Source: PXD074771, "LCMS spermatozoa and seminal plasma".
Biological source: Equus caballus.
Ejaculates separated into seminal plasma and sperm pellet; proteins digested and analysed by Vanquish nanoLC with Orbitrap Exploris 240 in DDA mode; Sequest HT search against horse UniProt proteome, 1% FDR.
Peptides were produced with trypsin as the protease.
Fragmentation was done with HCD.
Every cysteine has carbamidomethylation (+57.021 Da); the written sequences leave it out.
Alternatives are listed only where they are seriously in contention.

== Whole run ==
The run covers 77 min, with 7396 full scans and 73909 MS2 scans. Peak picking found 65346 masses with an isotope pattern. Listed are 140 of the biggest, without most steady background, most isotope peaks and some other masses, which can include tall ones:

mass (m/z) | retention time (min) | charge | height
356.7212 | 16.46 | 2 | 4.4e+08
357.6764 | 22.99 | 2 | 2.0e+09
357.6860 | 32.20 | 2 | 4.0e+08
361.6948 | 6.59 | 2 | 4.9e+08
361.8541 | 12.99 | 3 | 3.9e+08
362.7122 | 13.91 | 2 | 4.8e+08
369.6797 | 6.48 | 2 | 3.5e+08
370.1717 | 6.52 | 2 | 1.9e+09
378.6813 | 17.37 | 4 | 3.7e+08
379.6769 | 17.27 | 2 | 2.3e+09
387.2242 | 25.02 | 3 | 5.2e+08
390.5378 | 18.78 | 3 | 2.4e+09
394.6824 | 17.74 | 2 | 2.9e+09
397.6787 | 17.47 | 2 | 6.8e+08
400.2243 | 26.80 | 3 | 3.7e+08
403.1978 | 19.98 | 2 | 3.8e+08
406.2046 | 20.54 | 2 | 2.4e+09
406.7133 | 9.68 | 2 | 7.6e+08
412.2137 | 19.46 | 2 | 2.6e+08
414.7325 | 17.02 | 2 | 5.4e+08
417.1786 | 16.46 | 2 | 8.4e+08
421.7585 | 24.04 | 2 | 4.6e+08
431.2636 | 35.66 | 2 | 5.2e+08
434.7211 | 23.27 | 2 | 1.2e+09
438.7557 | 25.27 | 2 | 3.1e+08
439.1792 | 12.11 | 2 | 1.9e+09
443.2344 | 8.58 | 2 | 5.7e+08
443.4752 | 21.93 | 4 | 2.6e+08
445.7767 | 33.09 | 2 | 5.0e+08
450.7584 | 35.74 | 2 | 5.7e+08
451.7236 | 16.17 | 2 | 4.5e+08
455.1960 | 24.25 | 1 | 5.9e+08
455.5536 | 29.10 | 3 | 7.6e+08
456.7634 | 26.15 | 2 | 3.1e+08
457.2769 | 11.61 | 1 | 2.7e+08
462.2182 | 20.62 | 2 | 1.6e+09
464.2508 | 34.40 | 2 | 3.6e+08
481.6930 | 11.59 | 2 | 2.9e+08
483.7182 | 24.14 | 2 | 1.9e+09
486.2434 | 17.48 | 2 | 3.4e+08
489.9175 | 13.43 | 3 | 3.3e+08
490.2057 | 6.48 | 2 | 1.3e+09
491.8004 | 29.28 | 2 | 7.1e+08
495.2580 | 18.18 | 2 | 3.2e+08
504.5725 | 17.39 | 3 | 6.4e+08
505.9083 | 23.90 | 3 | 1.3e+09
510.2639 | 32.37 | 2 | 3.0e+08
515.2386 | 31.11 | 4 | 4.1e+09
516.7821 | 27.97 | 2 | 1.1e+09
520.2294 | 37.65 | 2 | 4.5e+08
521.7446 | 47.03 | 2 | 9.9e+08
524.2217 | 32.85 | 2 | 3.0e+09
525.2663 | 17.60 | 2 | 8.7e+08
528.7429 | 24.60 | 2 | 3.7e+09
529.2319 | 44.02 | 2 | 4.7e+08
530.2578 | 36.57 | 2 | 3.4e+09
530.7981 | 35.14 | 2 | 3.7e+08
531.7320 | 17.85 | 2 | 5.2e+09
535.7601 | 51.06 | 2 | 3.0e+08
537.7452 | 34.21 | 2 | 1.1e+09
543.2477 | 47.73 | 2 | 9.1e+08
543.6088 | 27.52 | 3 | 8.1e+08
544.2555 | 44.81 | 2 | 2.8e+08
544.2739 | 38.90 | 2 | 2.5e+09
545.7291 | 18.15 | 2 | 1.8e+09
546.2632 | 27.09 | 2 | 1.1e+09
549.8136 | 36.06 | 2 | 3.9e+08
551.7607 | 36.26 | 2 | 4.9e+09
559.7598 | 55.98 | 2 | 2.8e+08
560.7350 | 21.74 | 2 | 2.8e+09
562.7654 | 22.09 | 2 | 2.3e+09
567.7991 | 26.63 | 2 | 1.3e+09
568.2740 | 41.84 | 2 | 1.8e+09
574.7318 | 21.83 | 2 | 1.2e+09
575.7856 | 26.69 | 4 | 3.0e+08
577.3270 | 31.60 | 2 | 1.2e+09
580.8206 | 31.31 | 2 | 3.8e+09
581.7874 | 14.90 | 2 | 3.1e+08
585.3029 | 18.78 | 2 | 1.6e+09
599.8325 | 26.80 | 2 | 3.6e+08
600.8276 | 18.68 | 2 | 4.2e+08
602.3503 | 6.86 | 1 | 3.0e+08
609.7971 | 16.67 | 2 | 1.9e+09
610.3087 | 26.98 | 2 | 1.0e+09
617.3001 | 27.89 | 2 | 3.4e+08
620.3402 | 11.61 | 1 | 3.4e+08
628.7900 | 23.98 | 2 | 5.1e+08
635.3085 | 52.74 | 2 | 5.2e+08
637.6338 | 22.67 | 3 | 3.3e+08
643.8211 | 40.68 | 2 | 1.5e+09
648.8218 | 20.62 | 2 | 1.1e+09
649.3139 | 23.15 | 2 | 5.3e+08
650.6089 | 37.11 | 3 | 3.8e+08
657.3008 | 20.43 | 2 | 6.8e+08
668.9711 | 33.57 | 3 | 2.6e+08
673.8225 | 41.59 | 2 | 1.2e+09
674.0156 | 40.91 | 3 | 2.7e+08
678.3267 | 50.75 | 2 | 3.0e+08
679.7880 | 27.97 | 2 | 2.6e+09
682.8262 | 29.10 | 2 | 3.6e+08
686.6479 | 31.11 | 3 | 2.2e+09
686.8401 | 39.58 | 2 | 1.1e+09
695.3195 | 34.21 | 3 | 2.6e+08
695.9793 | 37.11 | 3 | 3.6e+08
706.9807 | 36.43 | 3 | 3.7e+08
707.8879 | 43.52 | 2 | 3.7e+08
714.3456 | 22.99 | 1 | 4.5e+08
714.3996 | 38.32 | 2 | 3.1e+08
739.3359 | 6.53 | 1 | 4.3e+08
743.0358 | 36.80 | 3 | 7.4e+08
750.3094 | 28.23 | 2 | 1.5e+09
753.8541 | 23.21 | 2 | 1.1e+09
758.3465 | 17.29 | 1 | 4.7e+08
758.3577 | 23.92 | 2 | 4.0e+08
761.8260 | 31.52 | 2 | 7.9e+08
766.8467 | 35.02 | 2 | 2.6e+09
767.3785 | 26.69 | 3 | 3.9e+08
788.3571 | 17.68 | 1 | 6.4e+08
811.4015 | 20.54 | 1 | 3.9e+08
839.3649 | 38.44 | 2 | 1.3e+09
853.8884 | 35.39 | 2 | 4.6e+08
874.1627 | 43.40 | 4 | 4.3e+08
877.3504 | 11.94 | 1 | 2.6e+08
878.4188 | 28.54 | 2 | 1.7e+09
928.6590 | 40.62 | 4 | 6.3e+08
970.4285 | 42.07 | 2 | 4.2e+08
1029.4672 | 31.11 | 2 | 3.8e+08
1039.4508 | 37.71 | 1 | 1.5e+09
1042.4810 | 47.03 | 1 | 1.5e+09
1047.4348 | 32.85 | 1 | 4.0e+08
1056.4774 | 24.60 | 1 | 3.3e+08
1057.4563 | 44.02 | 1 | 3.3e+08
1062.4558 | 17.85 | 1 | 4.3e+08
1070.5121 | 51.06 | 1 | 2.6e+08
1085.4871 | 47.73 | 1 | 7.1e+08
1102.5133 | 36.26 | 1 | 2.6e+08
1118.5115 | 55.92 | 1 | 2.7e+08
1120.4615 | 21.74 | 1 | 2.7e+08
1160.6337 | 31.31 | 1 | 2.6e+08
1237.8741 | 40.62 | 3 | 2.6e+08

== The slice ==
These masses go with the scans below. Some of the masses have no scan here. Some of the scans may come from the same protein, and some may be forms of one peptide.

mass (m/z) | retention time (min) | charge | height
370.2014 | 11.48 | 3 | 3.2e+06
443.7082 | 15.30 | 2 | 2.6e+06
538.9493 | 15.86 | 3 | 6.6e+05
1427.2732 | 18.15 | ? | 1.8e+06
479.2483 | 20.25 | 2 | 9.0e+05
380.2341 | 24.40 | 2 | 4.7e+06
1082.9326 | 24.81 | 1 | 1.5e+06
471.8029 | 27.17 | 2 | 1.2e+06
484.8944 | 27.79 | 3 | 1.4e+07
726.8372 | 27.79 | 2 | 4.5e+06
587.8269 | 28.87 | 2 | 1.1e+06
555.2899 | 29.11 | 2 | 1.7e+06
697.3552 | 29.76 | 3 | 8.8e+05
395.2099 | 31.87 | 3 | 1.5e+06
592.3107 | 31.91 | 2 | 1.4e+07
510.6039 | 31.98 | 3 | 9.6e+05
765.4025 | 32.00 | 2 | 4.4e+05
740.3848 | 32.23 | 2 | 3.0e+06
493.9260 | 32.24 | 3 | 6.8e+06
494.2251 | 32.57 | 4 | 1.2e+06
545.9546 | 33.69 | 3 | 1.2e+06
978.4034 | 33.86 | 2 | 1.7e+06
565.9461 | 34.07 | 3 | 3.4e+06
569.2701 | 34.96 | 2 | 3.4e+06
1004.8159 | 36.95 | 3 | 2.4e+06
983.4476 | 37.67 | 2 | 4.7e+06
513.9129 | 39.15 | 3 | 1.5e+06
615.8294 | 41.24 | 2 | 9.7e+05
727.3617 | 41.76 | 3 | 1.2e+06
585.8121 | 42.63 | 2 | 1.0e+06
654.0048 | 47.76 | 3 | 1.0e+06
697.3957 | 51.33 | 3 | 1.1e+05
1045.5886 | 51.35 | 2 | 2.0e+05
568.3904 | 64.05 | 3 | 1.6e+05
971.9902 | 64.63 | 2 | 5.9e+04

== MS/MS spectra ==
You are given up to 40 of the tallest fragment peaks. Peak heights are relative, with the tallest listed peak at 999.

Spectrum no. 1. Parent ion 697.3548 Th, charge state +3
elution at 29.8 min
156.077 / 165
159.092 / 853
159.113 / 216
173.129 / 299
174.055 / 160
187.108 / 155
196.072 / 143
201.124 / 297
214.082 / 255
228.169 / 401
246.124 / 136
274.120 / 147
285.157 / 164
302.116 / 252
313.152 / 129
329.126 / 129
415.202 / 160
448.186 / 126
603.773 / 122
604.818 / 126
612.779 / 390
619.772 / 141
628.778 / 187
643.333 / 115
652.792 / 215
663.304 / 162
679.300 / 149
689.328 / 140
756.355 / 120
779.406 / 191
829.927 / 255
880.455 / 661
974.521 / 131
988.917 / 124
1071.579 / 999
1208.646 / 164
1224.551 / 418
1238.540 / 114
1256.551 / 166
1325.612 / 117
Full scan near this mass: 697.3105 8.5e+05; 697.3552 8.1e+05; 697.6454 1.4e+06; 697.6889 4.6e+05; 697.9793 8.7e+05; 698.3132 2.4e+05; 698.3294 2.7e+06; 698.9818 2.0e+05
Proposed sequence: GSSVTTYSVHPGTVNSELVR - strong, 90%
What each peak is: 214.082 = b3-H2O | 313.152 = b4-H2O | 604.818 = y11++ | 779.406 = y14++ | 829.927 = y15++ | 880.455 = y16++ | 974.521 = y9 | 1071.579 = y10 | 1208.646 = y11

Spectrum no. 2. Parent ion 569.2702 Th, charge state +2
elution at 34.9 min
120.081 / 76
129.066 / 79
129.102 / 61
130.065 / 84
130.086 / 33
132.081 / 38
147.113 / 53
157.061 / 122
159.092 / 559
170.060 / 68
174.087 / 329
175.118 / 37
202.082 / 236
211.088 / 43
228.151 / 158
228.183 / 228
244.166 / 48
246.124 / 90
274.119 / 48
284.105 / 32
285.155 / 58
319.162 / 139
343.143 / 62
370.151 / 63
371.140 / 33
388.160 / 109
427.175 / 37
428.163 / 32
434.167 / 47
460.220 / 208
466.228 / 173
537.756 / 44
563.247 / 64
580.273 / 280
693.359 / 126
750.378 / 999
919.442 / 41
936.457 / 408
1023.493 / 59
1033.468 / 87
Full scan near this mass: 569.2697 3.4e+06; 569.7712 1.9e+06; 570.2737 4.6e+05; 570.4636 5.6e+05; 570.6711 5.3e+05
Proposed sequence: NSWGINFGDK - very strong, 99%
What each peak is: 120.081 = imm(F) | 129.102 = y1-H2O | 130.086 = y1-NH3 | 147.113 = y1 | 159.092 = imm(W) | 174.087 = a2 | 202.082 = b2 | 246.124 = internal-SW-CO | 274.119 = internal-SW | 285.155 = internal-GIN | 319.162 = y3 | 370.151 = b3-H2O | 388.160 = b3 | 427.175 = b4-H2O | 434.167 = internal-NFGD | 460.220 = y8-NH3++ | 466.228 = y4 | 563.247 = y5-NH3 | 580.273 = y5 | 693.359 = y6 | 750.378 = y7 | 936.457 = y8 | 1023.493 = y9

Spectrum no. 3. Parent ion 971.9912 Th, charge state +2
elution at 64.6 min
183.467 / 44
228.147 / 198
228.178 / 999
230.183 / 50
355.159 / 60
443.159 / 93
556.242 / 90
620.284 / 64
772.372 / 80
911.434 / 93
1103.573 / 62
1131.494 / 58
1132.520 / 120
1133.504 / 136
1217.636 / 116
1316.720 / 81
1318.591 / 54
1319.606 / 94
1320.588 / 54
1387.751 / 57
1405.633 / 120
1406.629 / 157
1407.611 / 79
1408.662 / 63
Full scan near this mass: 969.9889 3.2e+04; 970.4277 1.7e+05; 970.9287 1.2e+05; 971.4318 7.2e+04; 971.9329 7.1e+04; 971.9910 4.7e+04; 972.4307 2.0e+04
Proposed sequence: [Gln->pyro-Glu]-QMAEIAVNAVLTVADMQR - strong, 90%
What each peak is: 443.159 = b4 | 556.242 = b5 | 620.284 = y5 | 911.434 = b9 | 1103.573 = y10 | 1217.636 = y11 | 1316.720 = y12 | 1387.751 = y13

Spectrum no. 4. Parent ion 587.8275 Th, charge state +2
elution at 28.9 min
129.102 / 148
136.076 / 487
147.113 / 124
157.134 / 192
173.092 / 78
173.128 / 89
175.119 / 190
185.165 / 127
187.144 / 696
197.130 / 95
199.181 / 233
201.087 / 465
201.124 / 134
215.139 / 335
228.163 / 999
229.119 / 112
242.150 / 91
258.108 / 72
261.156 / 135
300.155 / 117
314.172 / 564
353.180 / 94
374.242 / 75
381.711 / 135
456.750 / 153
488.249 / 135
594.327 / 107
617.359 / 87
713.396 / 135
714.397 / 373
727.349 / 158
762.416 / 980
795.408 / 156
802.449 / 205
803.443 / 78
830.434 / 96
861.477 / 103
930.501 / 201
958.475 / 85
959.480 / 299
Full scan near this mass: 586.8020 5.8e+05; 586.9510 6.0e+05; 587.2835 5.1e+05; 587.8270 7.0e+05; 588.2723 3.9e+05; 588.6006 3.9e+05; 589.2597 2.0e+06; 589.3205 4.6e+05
Proposed sequence: AELVPAYGVQK - very strong, 99%
What each peak is: 129.102 = y1-H2O | 136.076 = imm(Y) | 147.113 = y1 | 173.092 = a2 | 201.087 = b2 | 314.172 = b3 | 374.242 = y3 | 381.711 = y7++ | 488.249 = internal-PAYGV | 594.327 = y5 | 762.416 = y7 | 861.477 = y8

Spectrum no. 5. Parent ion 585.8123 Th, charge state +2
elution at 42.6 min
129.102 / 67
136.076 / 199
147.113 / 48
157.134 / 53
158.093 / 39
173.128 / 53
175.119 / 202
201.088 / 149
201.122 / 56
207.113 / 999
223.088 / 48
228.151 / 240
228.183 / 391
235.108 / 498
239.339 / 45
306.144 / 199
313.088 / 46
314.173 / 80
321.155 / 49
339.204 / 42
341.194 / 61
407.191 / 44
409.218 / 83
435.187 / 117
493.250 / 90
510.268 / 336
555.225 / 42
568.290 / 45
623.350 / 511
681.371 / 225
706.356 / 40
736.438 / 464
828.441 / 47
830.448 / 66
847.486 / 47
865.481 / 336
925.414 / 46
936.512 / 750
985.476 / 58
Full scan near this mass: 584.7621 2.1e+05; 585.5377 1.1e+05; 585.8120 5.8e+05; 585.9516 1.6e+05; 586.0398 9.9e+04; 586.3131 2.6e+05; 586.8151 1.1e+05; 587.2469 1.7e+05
Proposed sequence: SFAELITSFR - very strong, 99%
What each peak is: 158.093 = y1-NH3 | 175.119 = y1 | 201.088 = internal-AE | 207.113 = a2 | 235.108 = b2 | 306.144 = b3 | 314.173 = internal-AEL | 407.191 = a4 | 409.218 = y3 | 435.187 = b4 | 510.268 = y4 | 623.350 = y5 | 736.438 = y6 | 865.481 = y7 | 936.512 = y8

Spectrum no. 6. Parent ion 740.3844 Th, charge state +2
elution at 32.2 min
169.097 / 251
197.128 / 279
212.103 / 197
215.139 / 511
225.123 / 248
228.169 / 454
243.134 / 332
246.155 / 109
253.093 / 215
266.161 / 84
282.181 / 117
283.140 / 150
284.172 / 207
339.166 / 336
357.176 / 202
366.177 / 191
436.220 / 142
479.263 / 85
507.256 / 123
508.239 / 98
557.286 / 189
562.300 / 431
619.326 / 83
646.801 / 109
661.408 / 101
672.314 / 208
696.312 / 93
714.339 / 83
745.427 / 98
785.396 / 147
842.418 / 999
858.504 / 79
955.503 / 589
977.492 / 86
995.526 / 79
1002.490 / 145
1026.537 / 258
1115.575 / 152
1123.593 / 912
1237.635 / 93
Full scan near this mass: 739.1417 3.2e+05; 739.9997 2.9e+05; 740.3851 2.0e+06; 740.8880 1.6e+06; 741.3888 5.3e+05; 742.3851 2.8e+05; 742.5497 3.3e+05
Proposed sequence: ELNPALGIDCLHK - very strong, 99%
What each peak is: 169.097 = internal-PA | 212.103 = internal-NP | 215.139 = a2 | 225.123 = b2-H2O | 243.134 = b2 | 266.161 = y2-H2O | 282.181 = internal-PAL | 283.140 = internal-NPA | 284.172 = y2 | 339.166 = b3-H2O | 357.176 = b3 | 436.220 = b4-H2O | 507.256 = b5-H2O | 508.239 = b5-NH3 | 557.286 = y4 | 562.300 = y10++ | 619.326 = y11++ | 672.314 = y5 | 785.396 = y6 | 842.418 = y7 | 955.503 = y8 | 1026.537 = y9 | 1123.593 = y10 | 1237.635 = y11

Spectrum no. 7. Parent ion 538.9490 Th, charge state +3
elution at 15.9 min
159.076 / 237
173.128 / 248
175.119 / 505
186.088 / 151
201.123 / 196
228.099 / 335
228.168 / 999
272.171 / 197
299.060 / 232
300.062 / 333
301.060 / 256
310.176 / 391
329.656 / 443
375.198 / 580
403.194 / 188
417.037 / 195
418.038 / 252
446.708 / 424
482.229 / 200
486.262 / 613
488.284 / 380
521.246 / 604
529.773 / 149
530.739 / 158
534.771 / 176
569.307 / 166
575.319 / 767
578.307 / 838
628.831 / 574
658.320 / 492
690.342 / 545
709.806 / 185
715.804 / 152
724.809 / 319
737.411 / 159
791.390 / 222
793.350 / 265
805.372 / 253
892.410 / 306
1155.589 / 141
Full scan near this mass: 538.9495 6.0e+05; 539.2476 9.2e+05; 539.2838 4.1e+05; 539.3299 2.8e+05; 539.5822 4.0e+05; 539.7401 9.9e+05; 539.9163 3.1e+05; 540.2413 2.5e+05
Proposed sequence: ASSLTPSPHTQHVPR - very strong, 99%
What each peak is: 159.076 = b2 | 175.119 = y1 | 228.099 = b3-H2O | 272.171 = y2 | 486.262 = y8++ | 529.773 = y9++ | 569.307 = y10-H2O++ | 578.307 = y10++ | 628.831 = y11++ | 737.411 = y6 | 1155.589 = y10

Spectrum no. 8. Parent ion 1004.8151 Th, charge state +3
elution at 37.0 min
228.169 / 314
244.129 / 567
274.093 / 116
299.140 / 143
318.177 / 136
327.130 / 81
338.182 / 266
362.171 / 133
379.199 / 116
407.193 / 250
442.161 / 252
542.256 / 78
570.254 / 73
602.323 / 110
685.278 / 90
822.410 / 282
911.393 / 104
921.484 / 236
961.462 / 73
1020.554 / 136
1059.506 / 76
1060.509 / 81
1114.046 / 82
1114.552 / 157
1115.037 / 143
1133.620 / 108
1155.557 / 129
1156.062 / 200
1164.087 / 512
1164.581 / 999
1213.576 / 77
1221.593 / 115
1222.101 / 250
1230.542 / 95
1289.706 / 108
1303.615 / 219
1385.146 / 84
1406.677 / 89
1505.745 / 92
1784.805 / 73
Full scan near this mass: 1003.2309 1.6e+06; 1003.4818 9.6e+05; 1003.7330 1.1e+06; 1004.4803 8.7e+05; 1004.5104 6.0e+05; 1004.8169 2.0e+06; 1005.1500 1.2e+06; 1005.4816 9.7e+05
Proposed sequence: SGVYYDPSCTQNVNHGVLVVGYGNLNGK picked at isotope +1 - weak, 50%; else SGVYYDPSCTQNVN[Deamidated]HGVLVVGYGNLNGK - very weak, 15%; else SGVYYDPSCTQN[Deamidated]VNHGVLVVGYGNLNGK - very weak, 15%
Either deamidation, or the instrument picked a heavier isotope.
What each peak is, taking the likeliest candidate: 244.129 = b3 | 318.177 = y3 | 379.199 = a4 | 407.193 = b4 | 442.161 = internal-YYD | 570.254 = b5 | 602.323 = y6 | 685.278 = b6 | 822.410 = y8 | 921.484 = y9 | 1020.554 = y10 | 1115.037 = b21-H2O++ | 1133.620 = y11 | 1155.557 = y22-NH3++ | 1156.062 = y22-NH3++ M+1 | 1164.087 = y22++ | 1164.581 = y22++ M+1 | 1221.593 = y23++ | 1222.101 = y23++ M+1 | 1289.706 = y13

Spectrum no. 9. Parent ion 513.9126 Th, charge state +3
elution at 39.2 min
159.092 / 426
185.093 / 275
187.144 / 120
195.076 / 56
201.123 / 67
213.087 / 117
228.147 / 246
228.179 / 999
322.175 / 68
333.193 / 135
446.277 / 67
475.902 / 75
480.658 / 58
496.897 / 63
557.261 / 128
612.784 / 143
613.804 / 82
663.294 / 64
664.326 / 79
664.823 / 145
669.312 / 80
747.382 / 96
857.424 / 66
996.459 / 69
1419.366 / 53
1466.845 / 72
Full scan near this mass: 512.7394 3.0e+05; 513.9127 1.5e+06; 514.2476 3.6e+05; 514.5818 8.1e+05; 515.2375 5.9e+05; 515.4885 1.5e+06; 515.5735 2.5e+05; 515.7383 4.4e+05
Proposed sequence: DPTLDNHWDLWK - very strong, 99%
What each peak is: 159.092 = imm(W) | 185.093 = a2 | 195.076 = b2-H2O | 213.087 = b2 | 333.193 = y2 | 446.277 = y3 | 557.261 = y8++ | 613.804 = y9++ | 664.326 = y10++ | 747.382 = y5

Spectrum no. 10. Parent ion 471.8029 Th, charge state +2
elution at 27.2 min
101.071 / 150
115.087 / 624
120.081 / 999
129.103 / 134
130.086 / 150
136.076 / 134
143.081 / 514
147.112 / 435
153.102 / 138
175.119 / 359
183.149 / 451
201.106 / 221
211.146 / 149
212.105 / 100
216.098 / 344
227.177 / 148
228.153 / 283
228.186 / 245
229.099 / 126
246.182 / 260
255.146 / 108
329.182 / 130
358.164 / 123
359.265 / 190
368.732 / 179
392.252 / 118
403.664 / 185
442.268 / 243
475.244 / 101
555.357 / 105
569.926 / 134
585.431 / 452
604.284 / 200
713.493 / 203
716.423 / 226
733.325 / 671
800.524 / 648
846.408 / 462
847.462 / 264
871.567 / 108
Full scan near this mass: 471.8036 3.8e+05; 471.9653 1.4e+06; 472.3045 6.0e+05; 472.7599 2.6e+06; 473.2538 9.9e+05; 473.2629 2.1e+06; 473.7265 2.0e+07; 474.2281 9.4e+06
Proposed sequence: AASQILIVK - very strong, 99%
What each peak is: 101.071 = imm(Q) | 115.087 = a2 | 129.103 = y1-H2O | 130.086 = y1-NH3 | 143.081 = b2 | 147.112 = y1 | 212.105 = b3-H2O | 246.182 = y2 | 329.182 = internal-SQI | 359.265 = y3 | 392.252 = y7-NH3++ | 442.268 = internal-SQIL | 585.431 = y5 | 713.493 = y6 | 800.524 = y7 | 871.567 = y8

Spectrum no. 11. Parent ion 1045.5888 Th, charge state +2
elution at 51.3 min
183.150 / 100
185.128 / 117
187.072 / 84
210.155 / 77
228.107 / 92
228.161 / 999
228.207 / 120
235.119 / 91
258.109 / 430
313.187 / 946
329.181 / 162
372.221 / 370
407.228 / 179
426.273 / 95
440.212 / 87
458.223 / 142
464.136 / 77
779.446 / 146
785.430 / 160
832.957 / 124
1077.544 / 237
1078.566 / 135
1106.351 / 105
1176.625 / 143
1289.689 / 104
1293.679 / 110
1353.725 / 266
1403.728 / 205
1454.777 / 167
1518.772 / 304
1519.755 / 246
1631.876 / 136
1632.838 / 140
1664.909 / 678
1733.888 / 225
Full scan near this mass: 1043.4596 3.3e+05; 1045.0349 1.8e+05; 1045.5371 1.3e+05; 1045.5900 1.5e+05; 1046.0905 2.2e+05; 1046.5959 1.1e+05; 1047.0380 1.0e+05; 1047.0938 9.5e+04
Proposed sequence: IAQLPLTGSMSIVFFLPQK - strong, 90%
What each peak is: 185.128 = b2 | 313.187 = b3 | 372.221 = y3 | 426.273 = b4 | 779.446 = y6 | 832.957 = y15++ | 1353.725 = y12 | 1454.777 = y13 | 1664.909 = y15
Likely co-fragmented peptide: ADAVTLDGGLVYEAGLHPYK (2+), giving 187.072 = b2 | 258.109 = b3 | 407.228 = y3 | 458.223 = b5 | 785.430 = y7 | 1289.689 = y11 | 1403.728 = y13

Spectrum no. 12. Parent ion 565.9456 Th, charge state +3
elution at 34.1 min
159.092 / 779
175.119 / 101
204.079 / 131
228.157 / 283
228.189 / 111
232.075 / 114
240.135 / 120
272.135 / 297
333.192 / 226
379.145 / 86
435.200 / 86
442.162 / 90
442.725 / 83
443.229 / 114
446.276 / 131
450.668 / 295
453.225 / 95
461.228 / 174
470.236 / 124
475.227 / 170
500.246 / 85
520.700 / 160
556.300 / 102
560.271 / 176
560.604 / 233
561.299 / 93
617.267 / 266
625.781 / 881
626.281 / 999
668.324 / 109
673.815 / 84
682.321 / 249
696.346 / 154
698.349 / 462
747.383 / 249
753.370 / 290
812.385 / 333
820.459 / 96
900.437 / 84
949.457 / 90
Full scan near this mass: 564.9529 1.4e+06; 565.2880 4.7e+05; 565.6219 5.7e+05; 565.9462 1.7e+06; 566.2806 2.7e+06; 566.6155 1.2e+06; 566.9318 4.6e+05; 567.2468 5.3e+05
Against scan 9, the neutral mass is about 156.10 Da heavier. Recurring here: that scan's y2, y3 and y5.
Proposed sequence: RDPTLDNHWDLWK - very strong, 99%
What each peak is: 159.092 = imm(W) | 272.135 = b2 | 333.192 = y2 | 442.725 = y6++ | 446.276 = y3 | 470.236 = b4 | 475.227 = b8++ | 560.271 = parent-NH3+++ | 560.604 = parent-NH3+++ M+1 | 561.299 = y4 | 617.267 = b10-NH3++ | 625.781 = b10++ | 626.281 = b10++ M+1 | 673.815 = b11-NH3++ | 682.321 = b11++ | 698.349 = b6 | 747.383 = y5 | 812.385 = b7 | 949.457 = b8

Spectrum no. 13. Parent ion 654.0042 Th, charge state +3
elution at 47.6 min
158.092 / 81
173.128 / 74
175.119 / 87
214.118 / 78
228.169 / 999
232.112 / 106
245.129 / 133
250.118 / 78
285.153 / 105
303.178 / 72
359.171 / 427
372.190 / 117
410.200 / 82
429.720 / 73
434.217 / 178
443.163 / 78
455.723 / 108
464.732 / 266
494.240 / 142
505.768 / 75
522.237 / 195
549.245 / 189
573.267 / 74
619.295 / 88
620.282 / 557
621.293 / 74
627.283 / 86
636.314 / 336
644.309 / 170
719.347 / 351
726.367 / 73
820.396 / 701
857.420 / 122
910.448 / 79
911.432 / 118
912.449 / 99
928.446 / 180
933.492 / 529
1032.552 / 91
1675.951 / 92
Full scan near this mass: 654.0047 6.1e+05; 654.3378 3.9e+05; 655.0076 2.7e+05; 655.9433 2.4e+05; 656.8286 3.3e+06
Against scan 3, the neutral mass is about 17.02 Da heavier. Shared peaks include that scan's y5. Shifted by that mass: scan 3's b5 to 573.267, b9 to 928.446.
Proposed sequence: QMAEIAVNAVLTVADMQR - very strong, 99%
What each peak is: 158.092 = y1-NH3 | 175.119 = y1 | 214.118 = internal-VN | 232.112 = a2 | 285.153 = internal-AVN | 303.178 = y2 | 434.217 = y3 | 443.163 = b4-NH3 | 549.245 = y4 | 573.267 = b5 | 620.282 = y5 | 627.283 = b6-NH3 | 644.309 = b6 | 719.347 = y6 | 820.396 = y7 | 857.420 = b8 | 910.448 = b9-H2O | 911.432 = b9-NH3 | 928.446 = b9 | 933.492 = y8 | 1032.552 = y9

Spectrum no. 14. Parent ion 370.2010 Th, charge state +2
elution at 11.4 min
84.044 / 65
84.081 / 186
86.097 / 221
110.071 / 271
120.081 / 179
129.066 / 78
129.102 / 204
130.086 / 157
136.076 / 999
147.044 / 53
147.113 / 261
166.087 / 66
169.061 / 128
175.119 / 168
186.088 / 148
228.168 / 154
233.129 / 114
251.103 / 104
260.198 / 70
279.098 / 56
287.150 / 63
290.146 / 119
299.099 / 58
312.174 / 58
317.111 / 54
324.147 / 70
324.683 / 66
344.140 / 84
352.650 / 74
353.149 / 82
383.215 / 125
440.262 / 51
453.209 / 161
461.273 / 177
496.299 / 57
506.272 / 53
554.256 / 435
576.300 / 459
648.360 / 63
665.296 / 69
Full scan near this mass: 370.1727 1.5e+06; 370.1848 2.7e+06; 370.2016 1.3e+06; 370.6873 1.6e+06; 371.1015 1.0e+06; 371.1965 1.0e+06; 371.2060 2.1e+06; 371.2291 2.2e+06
Proposed sequence: no confident match

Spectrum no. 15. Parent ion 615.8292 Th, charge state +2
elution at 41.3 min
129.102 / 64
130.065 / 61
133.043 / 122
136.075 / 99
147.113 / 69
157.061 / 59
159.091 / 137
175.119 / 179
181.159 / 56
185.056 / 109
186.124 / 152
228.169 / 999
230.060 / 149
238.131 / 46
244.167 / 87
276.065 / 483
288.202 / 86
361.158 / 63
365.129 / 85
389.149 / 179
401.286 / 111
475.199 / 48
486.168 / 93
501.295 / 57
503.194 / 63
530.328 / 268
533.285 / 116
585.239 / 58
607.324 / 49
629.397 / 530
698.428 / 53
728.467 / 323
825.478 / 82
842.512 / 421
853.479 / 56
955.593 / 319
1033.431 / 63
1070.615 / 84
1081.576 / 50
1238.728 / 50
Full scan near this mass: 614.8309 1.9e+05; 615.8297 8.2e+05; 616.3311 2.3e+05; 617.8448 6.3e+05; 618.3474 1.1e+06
Proposed sequence: CDLNVVELLR - very strong, 99%
What each peak is: 133.043 = a1 | 175.119 = y1 | 276.065 = b2 | 288.202 = y2 | 361.158 = a3 | 389.149 = b3 | 401.286 = y3 | 475.199 = a4 | 486.168 = b4-NH3 | 503.194 = b4 | 530.328 = y4 | 585.239 = b5-NH3 | 607.324 = parent-NH3++ | 629.397 = y5 | 728.467 = y6 | 825.478 = y7-NH3 | 842.512 = y7 | 955.593 = y8 | 1070.615 = y9

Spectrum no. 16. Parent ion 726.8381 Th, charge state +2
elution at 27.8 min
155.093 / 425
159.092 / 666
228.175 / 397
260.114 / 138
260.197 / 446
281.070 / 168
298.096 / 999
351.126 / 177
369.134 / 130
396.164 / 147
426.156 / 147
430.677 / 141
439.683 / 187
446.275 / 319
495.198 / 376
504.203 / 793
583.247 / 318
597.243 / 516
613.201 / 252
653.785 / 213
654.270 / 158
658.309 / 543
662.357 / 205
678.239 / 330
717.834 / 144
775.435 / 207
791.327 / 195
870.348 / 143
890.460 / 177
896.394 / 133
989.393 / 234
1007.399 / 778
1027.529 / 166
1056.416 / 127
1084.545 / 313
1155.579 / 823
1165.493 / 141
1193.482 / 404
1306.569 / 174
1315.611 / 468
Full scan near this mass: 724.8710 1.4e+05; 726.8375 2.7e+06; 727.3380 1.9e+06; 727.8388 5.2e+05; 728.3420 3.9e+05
Proposed sequence: HCAGHDLSEWLK - very strong, 99%
What each peak is: 159.092 = imm(W) | 260.197 = y2 | 298.096 = b2 | 351.126 = b3-H2O | 369.134 = b3 | 396.164 = b7++ | 426.156 = b4 | 430.677 = b8-H2O++ | 439.683 = b8++ | 446.275 = y3 | 495.198 = b9-H2O++ | 504.203 = b9++ | 597.243 = b10++ | 653.785 = b11++ | 658.309 = y11++ | 662.357 = y5 | 678.239 = b6 | 717.834 = parent-H2O++ | 775.435 = y6 | 791.327 = b7 | 890.460 = y7 | 989.393 = b9-H2O | 1007.399 = b9 | 1027.529 = y8 | 1084.545 = y9 | 1155.579 = y10 | 1193.482 = b10 | 1306.569 = b11 | 1315.611 = y11

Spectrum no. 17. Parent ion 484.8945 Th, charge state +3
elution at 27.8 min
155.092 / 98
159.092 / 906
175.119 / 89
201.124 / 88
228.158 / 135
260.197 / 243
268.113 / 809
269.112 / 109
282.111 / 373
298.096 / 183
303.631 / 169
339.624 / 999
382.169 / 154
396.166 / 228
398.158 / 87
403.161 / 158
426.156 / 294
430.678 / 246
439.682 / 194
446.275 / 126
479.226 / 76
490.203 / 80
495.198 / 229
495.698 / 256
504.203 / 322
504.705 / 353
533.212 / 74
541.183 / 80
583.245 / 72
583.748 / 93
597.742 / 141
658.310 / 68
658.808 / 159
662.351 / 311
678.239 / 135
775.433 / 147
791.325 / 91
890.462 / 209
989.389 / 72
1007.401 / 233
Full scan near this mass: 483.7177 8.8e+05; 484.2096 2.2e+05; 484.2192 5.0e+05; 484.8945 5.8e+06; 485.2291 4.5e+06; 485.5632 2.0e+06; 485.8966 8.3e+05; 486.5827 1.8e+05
The same neutral mass as scan 16, in a different charge state and at about the same time. Shared peaks include scan 16's b9, b9++, y2, y3, y5, y6, y7 and y11++.
Proposed sequence: HCAGHDLSEWLK - very strong, 99%
What each peak is: 159.092 = imm(W) | 201.124 = internal-LS | 260.197 = y2 | 282.111 = b5++ | 298.096 = b2 | 339.624 = b6++ | 396.166 = b7++ | 398.158 = a4 | 403.161 = internal-SEW | 426.156 = b4 | 430.678 = b8-H2O++ | 439.682 = b8++ | 446.275 = y3 | 495.198 = b9-H2O++ | 495.698 = b9-H2O++ M+1 | 504.203 = b9++ | 504.705 = b9++ M+1 | 658.310 = y11++ | 662.351 = y5 | 678.239 = b6 | 775.433 = y6 | 791.325 = b7 | 890.462 = y7 | 989.389 = b9-H2O | 1007.401 = b9

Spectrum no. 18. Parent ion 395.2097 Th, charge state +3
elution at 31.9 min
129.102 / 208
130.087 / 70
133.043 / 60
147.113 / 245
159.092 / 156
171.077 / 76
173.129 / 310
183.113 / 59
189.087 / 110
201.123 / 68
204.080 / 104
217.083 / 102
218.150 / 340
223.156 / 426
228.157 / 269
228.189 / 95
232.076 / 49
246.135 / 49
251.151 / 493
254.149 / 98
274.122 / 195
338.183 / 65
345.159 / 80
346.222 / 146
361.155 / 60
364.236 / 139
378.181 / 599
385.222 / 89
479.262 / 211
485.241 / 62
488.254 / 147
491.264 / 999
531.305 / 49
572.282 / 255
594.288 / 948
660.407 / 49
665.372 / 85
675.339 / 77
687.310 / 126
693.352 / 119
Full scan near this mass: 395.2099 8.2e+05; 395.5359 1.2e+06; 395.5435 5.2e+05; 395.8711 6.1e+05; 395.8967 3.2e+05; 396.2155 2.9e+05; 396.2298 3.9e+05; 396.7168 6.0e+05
Proposed sequence: HILDDVLCAK - very strong, 99%
What each peak is: 129.102 = y1-H2O | 130.087 = y1-NH3 | 133.043 = imm(C(cam)) | 147.113 = y1 | 201.123 = y2-NH3 | 204.080 = internal-CA-CO | 218.150 = y2 | 223.156 = a2 | 232.076 = internal-CA | 246.135 = y4++ | 251.151 = b2 | 274.122 = internal-LC | 345.159 = internal-LCA | 346.222 = b3-H2O | 361.155 = y3-NH3 | 364.236 = b3 | 378.181 = y3 | 479.262 = b4 | 491.264 = y4 | 594.288 = b5 | 693.352 = b6

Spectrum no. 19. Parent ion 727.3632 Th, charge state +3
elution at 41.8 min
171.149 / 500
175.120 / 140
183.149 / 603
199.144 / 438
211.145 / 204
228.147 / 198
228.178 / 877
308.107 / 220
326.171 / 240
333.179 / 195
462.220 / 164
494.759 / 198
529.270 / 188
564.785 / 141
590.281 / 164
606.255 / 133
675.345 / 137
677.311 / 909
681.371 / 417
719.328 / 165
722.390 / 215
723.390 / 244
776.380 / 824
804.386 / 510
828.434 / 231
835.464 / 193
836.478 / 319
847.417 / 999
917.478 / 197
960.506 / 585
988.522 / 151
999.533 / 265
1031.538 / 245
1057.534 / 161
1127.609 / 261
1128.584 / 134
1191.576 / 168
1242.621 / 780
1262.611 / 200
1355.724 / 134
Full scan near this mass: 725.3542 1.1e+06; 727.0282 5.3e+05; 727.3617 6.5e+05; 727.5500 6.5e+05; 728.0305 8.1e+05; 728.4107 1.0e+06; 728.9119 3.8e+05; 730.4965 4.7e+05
Proposed sequence: VVYGGGAAEIACALAVSQEADK picked at isotope +1 - very strong, 99%
What each peak is: 171.149 = a2 | 199.144 = b2 | 333.179 = y3 | 462.220 = y4 | 590.281 = y5 | 675.345 = b8 | 677.311 = y6 | 776.380 = y7 | 804.386 = b9 | 847.417 = y8 | 917.478 = b10 | 960.506 = y9 | 988.522 = b11 | 1031.538 = y10 | 1191.576 = y11 | 1262.611 = y12

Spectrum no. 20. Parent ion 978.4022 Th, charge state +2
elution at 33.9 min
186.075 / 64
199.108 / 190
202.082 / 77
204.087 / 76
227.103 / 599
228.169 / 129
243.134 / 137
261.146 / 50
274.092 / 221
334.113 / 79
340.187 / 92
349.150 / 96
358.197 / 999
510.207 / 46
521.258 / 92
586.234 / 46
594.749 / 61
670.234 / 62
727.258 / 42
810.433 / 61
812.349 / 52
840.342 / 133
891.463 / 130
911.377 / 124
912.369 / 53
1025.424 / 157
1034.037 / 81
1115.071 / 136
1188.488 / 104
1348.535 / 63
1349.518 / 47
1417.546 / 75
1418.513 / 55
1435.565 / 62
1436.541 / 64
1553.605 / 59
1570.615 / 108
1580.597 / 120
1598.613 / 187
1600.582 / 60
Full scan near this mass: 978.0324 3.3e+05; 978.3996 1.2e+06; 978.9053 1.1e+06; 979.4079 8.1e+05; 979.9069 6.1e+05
Proposed sequence: NSGNHCGIANYCSYPEI - very strong, 99%
What each peak is: 199.108 = internal-PE-CO | 202.082 = b2 | 227.103 = internal-PE | 243.134 = y2-H2O | 261.146 = y2 | 340.187 = y3-H2O | 349.150 = internal-ANY | 358.197 = y3 | 510.207 = b5 | 521.258 = y4 | 586.234 = b11-NH3++ | 594.749 = b11++ | 670.234 = b6 | 727.258 = b7 | 812.349 = a8 | 840.342 = b8 | 911.377 = b9 | 912.369 = y16-H2O++ | 1025.424 = b10 | 1188.488 = b11 | 1348.535 = b12 | 1417.546 = b13-H2O | 1418.513 = b13-NH3 | 1435.565 = b13 | 1570.615 = a14 | 1580.597 = b14-H2O | 1598.613 = b14

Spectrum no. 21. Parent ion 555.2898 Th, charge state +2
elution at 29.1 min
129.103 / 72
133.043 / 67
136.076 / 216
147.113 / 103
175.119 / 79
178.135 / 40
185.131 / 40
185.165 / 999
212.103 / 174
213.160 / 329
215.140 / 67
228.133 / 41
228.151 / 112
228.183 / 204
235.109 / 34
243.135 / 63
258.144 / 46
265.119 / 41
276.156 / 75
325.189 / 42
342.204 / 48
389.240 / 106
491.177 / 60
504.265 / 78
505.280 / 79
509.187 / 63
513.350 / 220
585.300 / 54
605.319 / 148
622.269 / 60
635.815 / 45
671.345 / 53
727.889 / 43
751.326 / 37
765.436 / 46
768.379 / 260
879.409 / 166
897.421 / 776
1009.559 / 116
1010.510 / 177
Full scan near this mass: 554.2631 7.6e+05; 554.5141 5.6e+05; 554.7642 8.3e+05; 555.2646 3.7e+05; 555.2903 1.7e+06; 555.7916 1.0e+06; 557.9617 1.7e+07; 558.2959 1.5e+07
Proposed sequence: VIEYTDLEK - very strong, 99%
What each peak is: 129.103 = y1-H2O | 136.076 = imm(Y) | 147.113 = y1 | 185.165 = a2 | 213.160 = b2 | 215.140 = internal-IE-CO | 243.135 = internal-IE | 258.144 = y2-H2O | 265.119 = internal-YT | 276.156 = y2 | 342.204 = b3 | 389.240 = y3 | 504.265 = y4 | 509.187 = internal-EYTD | 605.319 = y5 | 768.379 = y6 | 879.409 = y7-H2O | 897.421 = y7 | 1010.510 = y8

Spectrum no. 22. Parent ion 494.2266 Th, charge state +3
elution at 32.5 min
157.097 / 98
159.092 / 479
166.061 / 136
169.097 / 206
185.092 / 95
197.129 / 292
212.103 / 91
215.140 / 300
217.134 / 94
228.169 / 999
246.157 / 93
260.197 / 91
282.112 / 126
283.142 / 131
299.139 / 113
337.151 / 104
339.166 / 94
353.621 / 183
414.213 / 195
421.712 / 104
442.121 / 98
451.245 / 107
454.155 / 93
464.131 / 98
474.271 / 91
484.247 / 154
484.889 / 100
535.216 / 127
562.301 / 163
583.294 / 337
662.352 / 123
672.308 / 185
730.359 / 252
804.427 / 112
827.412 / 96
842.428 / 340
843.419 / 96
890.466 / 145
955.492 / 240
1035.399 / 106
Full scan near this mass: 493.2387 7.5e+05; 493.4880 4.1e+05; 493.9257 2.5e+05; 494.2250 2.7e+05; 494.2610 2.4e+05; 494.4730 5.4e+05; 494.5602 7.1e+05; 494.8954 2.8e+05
Relative to scan 17, the neutral mass is about 28.00 Da heavier. The peaks in common include scan 17's y2, y5 and y7. Shifted by that mass, divided by the ion's charge: scan 17's b4 to 454.155, b6++ to 353.621, b9 to 1035.399.
Proposed sequence: [Formyl]-HCAGHDLSEWLK - strong, 85%
What each peak is: 159.092 = imm(W) | 166.061 = b1 | 260.197 = y2 | 353.621 = b6++ | 454.155 = b4 | 662.352 = y5 | 890.466 = y7 | 1035.399 = b9

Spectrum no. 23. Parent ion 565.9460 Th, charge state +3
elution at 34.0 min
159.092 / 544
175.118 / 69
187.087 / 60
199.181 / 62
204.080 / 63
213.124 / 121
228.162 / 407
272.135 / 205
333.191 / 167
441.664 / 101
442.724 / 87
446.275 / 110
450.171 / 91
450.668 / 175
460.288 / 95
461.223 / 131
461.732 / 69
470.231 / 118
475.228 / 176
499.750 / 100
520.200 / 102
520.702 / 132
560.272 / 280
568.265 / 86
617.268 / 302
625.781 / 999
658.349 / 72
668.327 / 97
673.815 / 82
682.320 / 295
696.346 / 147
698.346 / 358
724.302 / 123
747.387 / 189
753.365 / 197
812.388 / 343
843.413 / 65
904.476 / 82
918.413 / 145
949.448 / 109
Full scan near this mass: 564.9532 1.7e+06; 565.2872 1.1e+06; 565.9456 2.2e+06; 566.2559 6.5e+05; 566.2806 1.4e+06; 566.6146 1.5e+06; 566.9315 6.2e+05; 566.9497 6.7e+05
Same precursor as scan 12 and at about the same time. Shared peaks include that scan's b8, b8++, b10++, b11++, y2, y3, y5 and y6++.
Proposed sequence: RDPTLDNHWDLWK - very strong, 99%
What each peak is: 159.092 = imm(W) | 272.135 = b2 | 333.191 = y2 | 442.724 = y6++ | 446.275 = y3 | 470.231 = b4 | 475.228 = b8++ | 499.750 = y7++ | 560.272 = parent-NH3+++ | 568.265 = b9++ | 617.268 = b10-NH3++ | 625.781 = b10++ | 673.815 = b11-NH3++ | 682.320 = b11++ | 698.346 = b6 | 747.387 = y5 | 812.388 = b7 | 949.448 = b8

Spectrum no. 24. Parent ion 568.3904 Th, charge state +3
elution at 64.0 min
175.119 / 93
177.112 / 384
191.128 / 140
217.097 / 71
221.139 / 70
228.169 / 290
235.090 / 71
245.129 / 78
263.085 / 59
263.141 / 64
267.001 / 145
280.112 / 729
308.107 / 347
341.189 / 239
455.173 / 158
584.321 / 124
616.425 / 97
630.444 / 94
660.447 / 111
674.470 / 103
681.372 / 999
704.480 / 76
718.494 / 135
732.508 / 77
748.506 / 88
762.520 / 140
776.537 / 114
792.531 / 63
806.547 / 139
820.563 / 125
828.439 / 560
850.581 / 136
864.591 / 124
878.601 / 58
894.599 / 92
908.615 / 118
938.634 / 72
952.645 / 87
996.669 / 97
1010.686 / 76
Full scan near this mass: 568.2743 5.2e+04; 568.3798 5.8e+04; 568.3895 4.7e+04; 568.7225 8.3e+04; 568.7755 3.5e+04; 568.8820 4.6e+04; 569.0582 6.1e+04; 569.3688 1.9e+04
Proposed sequence: none found

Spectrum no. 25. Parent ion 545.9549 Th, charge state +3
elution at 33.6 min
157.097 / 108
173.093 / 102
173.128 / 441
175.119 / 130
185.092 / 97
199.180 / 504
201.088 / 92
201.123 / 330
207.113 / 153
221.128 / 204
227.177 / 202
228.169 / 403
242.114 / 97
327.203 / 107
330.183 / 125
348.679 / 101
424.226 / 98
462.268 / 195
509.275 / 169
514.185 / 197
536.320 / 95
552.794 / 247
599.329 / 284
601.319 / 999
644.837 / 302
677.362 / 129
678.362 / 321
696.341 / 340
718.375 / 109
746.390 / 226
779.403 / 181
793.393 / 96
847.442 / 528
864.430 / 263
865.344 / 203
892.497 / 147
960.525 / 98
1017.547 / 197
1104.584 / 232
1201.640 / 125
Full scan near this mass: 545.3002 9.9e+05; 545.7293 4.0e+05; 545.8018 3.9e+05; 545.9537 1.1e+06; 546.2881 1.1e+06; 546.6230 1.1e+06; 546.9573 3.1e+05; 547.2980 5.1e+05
Proposed sequence: VTFSPSGITFHSVTR - very strong, 99%
What each peak is: 157.097 = internal-SP-CO | 173.128 = a2 | 175.119 = y1 | 185.092 = internal-SP | 201.123 = b2 | 242.114 = internal-PSG | 330.183 = b3-H2O | 424.226 = y7++ | 462.268 = y4 | 509.275 = y9++ | 552.794 = y10++ | 599.329 = y5 | 601.319 = y11++ | 644.837 = y12++ | 718.375 = y13++ | 746.390 = y6 | 847.442 = y7 | 960.525 = y8 | 1017.547 = y9 | 1104.584 = y10 | 1201.640 = y11

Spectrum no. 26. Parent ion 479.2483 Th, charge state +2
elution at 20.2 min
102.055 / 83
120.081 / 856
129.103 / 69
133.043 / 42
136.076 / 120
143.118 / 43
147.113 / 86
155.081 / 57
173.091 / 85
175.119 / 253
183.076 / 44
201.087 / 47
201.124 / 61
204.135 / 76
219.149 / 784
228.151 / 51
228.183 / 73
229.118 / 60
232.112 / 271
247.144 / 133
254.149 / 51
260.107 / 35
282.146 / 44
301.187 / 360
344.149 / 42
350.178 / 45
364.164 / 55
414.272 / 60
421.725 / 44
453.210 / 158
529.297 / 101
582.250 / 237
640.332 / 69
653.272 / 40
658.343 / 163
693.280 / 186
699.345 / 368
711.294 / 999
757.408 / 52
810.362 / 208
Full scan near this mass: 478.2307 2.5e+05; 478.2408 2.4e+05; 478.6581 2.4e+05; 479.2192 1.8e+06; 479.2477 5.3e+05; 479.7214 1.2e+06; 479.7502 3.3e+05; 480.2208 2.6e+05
Proposed sequence: EAVEDLPGK - very strong, 99%
What each peak is: 102.055 = a1 | 129.103 = y1-H2O | 147.113 = y1 | 173.091 = a2 | 183.076 = b2-H2O | 201.087 = b2 | 204.135 = y2 | 282.146 = b3-H2O | 301.187 = y3 | 414.272 = y4 | 529.297 = y5 | 640.332 = y6-H2O | 658.343 = y6 | 757.408 = y7
Likely co-fragmented peptide: FVEEYDR (2+), giving 175.119 = y1 | 247.144 = b2 | 453.210 = y3 | 582.250 = y4 | 711.294 = y5 | 810.362 = y6

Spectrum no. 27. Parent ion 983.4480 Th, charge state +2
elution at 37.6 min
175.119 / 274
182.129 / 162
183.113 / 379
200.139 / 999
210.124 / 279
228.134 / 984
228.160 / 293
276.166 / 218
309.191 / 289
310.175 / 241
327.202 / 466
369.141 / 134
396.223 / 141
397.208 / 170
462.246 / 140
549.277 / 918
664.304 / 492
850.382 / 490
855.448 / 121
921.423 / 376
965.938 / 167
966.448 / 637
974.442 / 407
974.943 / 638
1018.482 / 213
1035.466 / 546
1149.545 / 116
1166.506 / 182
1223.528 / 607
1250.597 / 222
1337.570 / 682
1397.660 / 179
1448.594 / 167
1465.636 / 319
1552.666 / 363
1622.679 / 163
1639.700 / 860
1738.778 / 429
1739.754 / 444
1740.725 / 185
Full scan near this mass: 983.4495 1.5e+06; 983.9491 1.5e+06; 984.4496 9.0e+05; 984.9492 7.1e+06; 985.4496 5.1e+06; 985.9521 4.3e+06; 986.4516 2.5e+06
Proposed sequence: QVVSSQNGMNAWDSWTR - very strong, 99%
What each peak is: 175.119 = y1 | 200.139 = a2 | 210.124 = b2-H2O | 228.134 = b2 | 276.166 = y2 | 309.191 = b3-H2O | 310.175 = b3-NH3 | 327.202 = b3 | 396.223 = b4-H2O | 397.208 = b4-NH3 | 462.246 = y3 | 549.277 = y4 | 664.304 = y5 | 850.382 = y6 | 921.423 = y7 | 974.442 = parent-H2O++ | 974.943 = parent-NH3++ | 1035.466 = y8 | 1166.506 = y9 | 1223.528 = y10 | 1337.570 = y11 | 1448.594 = y12-NH3 | 1465.636 = y12 | 1552.666 = y13 | 1622.679 = y14-NH3 | 1639.700 = y14 | 1738.778 = y15

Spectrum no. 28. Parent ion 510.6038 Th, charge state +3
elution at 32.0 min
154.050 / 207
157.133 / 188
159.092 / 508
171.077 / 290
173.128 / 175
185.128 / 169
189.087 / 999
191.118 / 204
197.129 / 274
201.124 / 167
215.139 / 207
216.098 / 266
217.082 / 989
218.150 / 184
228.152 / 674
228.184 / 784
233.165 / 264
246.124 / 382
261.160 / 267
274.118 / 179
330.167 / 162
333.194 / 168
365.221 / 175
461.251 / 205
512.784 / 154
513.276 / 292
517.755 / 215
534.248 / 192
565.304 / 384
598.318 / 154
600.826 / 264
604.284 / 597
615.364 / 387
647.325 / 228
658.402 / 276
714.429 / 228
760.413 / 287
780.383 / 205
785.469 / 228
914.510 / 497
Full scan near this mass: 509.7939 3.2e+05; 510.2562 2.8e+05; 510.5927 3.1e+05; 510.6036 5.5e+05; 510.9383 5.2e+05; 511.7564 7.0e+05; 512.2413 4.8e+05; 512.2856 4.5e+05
Proposed sequence: SELASQEAVHLFAK - very strong, 99%
What each peak is: 157.133 = internal-LA-CO | 185.128 = internal-LA | 189.087 = a2 | 201.124 = y2-NH3 | 216.098 = internal-SQ | 217.082 = b2 | 218.150 = y2 | 233.165 = internal-LF-CO | 261.160 = internal-LF | 330.167 = b3 | 365.221 = y3 | 512.784 = y9-H2O++ | 513.276 = y9-NH3++ | 517.755 = b10-H2O++ | 565.304 = y10++ | 600.826 = y11++ | 615.364 = y5 | 714.429 = y6 | 785.469 = y7 | 914.510 = y8

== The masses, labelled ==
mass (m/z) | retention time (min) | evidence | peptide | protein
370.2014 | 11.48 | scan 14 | unknown | -
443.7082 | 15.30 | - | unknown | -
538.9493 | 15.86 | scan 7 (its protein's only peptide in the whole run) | ASSLTPSPHTQHVPR | Uncharacterized protein (A0A9L0RLM6) (rests on one peptide)
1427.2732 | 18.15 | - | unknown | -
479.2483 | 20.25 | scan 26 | EAVEDLPGK | ABCC4
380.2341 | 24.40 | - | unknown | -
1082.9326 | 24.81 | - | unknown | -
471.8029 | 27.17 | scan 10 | AASQILIVK | ABCC4
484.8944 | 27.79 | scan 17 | HCAGHDLSEWLK | Sperm acrosome associated 5 (F6YP75)
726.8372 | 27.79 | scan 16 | HCAGHDLSEWLK | Sperm acrosome associated 5 (F6YP75)
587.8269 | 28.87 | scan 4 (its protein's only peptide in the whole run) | AELVPAYGVQK | GHITM (rests on one peptide)
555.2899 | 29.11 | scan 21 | VIEYTDLEK | ABCC4
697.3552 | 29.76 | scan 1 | GSSVTTYSVHPGTVNSELVR | RDH11
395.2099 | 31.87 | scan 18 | HILDDVLCAK | Sperm acrosome associated 5 (F6YP75)
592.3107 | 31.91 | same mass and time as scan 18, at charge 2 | HILDDVLCAK | Sperm acrosome associated 5 (F6YP75)
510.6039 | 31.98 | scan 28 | SELASQEAVHLFAK | LCN6
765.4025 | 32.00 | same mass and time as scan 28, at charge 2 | SELASQEAVHLFAK | LCN6
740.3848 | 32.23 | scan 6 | ELNPALGIDCLHK | CCT5
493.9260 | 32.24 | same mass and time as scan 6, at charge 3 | ELNPALGIDCLHK | CCT5
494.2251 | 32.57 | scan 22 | [Formyl]-HCAGHDLSEWLK | Sperm acrosome associated 5 (F6YP75)
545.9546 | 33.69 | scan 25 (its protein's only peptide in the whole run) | VTFSPSGITFHSVTR | F11R (rests on one peptide)
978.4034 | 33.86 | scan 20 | NSGNHCGIANYCSYPEI | CTSS
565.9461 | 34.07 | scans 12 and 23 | RDPTLDNHWDLWK | CTSS
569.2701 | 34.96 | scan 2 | NSWGINFGDK | CTSS
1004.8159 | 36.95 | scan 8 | SGVYYDPSCTQNVNHGVLVVGYGNLNGK picked at isotope +1 (uncertain) | CTSS
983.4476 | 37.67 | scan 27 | QVVSSQNGMNAWDSWTR | Sperm acrosome associated 5 (F6YP75)
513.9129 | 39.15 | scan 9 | DPTLDNHWDLWK | CTSS
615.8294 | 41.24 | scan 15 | CDLNVVELLR | LCN6
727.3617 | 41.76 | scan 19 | VVYGGGAAEIACALAVSQEADK picked at isotope +1 | CCT5
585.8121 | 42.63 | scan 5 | SFAELITSFR | ABCC4
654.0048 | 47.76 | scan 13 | QMAEIAVNAVLTVADMQR | CCT5
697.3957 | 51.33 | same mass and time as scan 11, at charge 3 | IAQLPLTGSMSIVFFLPQK | SERPINF1
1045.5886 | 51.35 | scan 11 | IAQLPLTGSMSIVFFLPQK | SERPINF1
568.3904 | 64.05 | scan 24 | unknown | -
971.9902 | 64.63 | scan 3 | [Gln->pyro-Glu]-QMAEIAVNAVLTVADMQR | CCT5

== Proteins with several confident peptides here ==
- Scans 2, 8, 9, 12, 20 and 23: 5 peptides of Cathepsin S (CTSS, F6VUW2). These scans cover residues 21-33, 265-292, 299-308 and 316-332 of its 332 residues.
- Scans 3, 6, 13 and 19: 3 peptides of T-complex protein 1 subunit epsilon (CCT5, F6UH83). These scans cover residues 184-201, 418-439 and 484-496 of its 541 residues.
- Scans 5, 10, 21 and 26: 4 peptides of Multidrug resistance-associated protein 4 (ABCC4, A0A9L0R141). These scans cover residues 294-303, 600-608, 1014-1022 and 1158-1166 of its 1326 residues.
- Scans 15 and 28: 2 peptides of Lipocalin 6 (LCN6, F7CXM9). These scans cover residues 81-90 and 140-153 of its 198 residues.
- Scans 16, 17, 18, 22 and 27: 3 peptides of Sperm acrosome associated 5 (LOC100061578, F6YP75). These scans cover residues 107-145 of its 164 residues.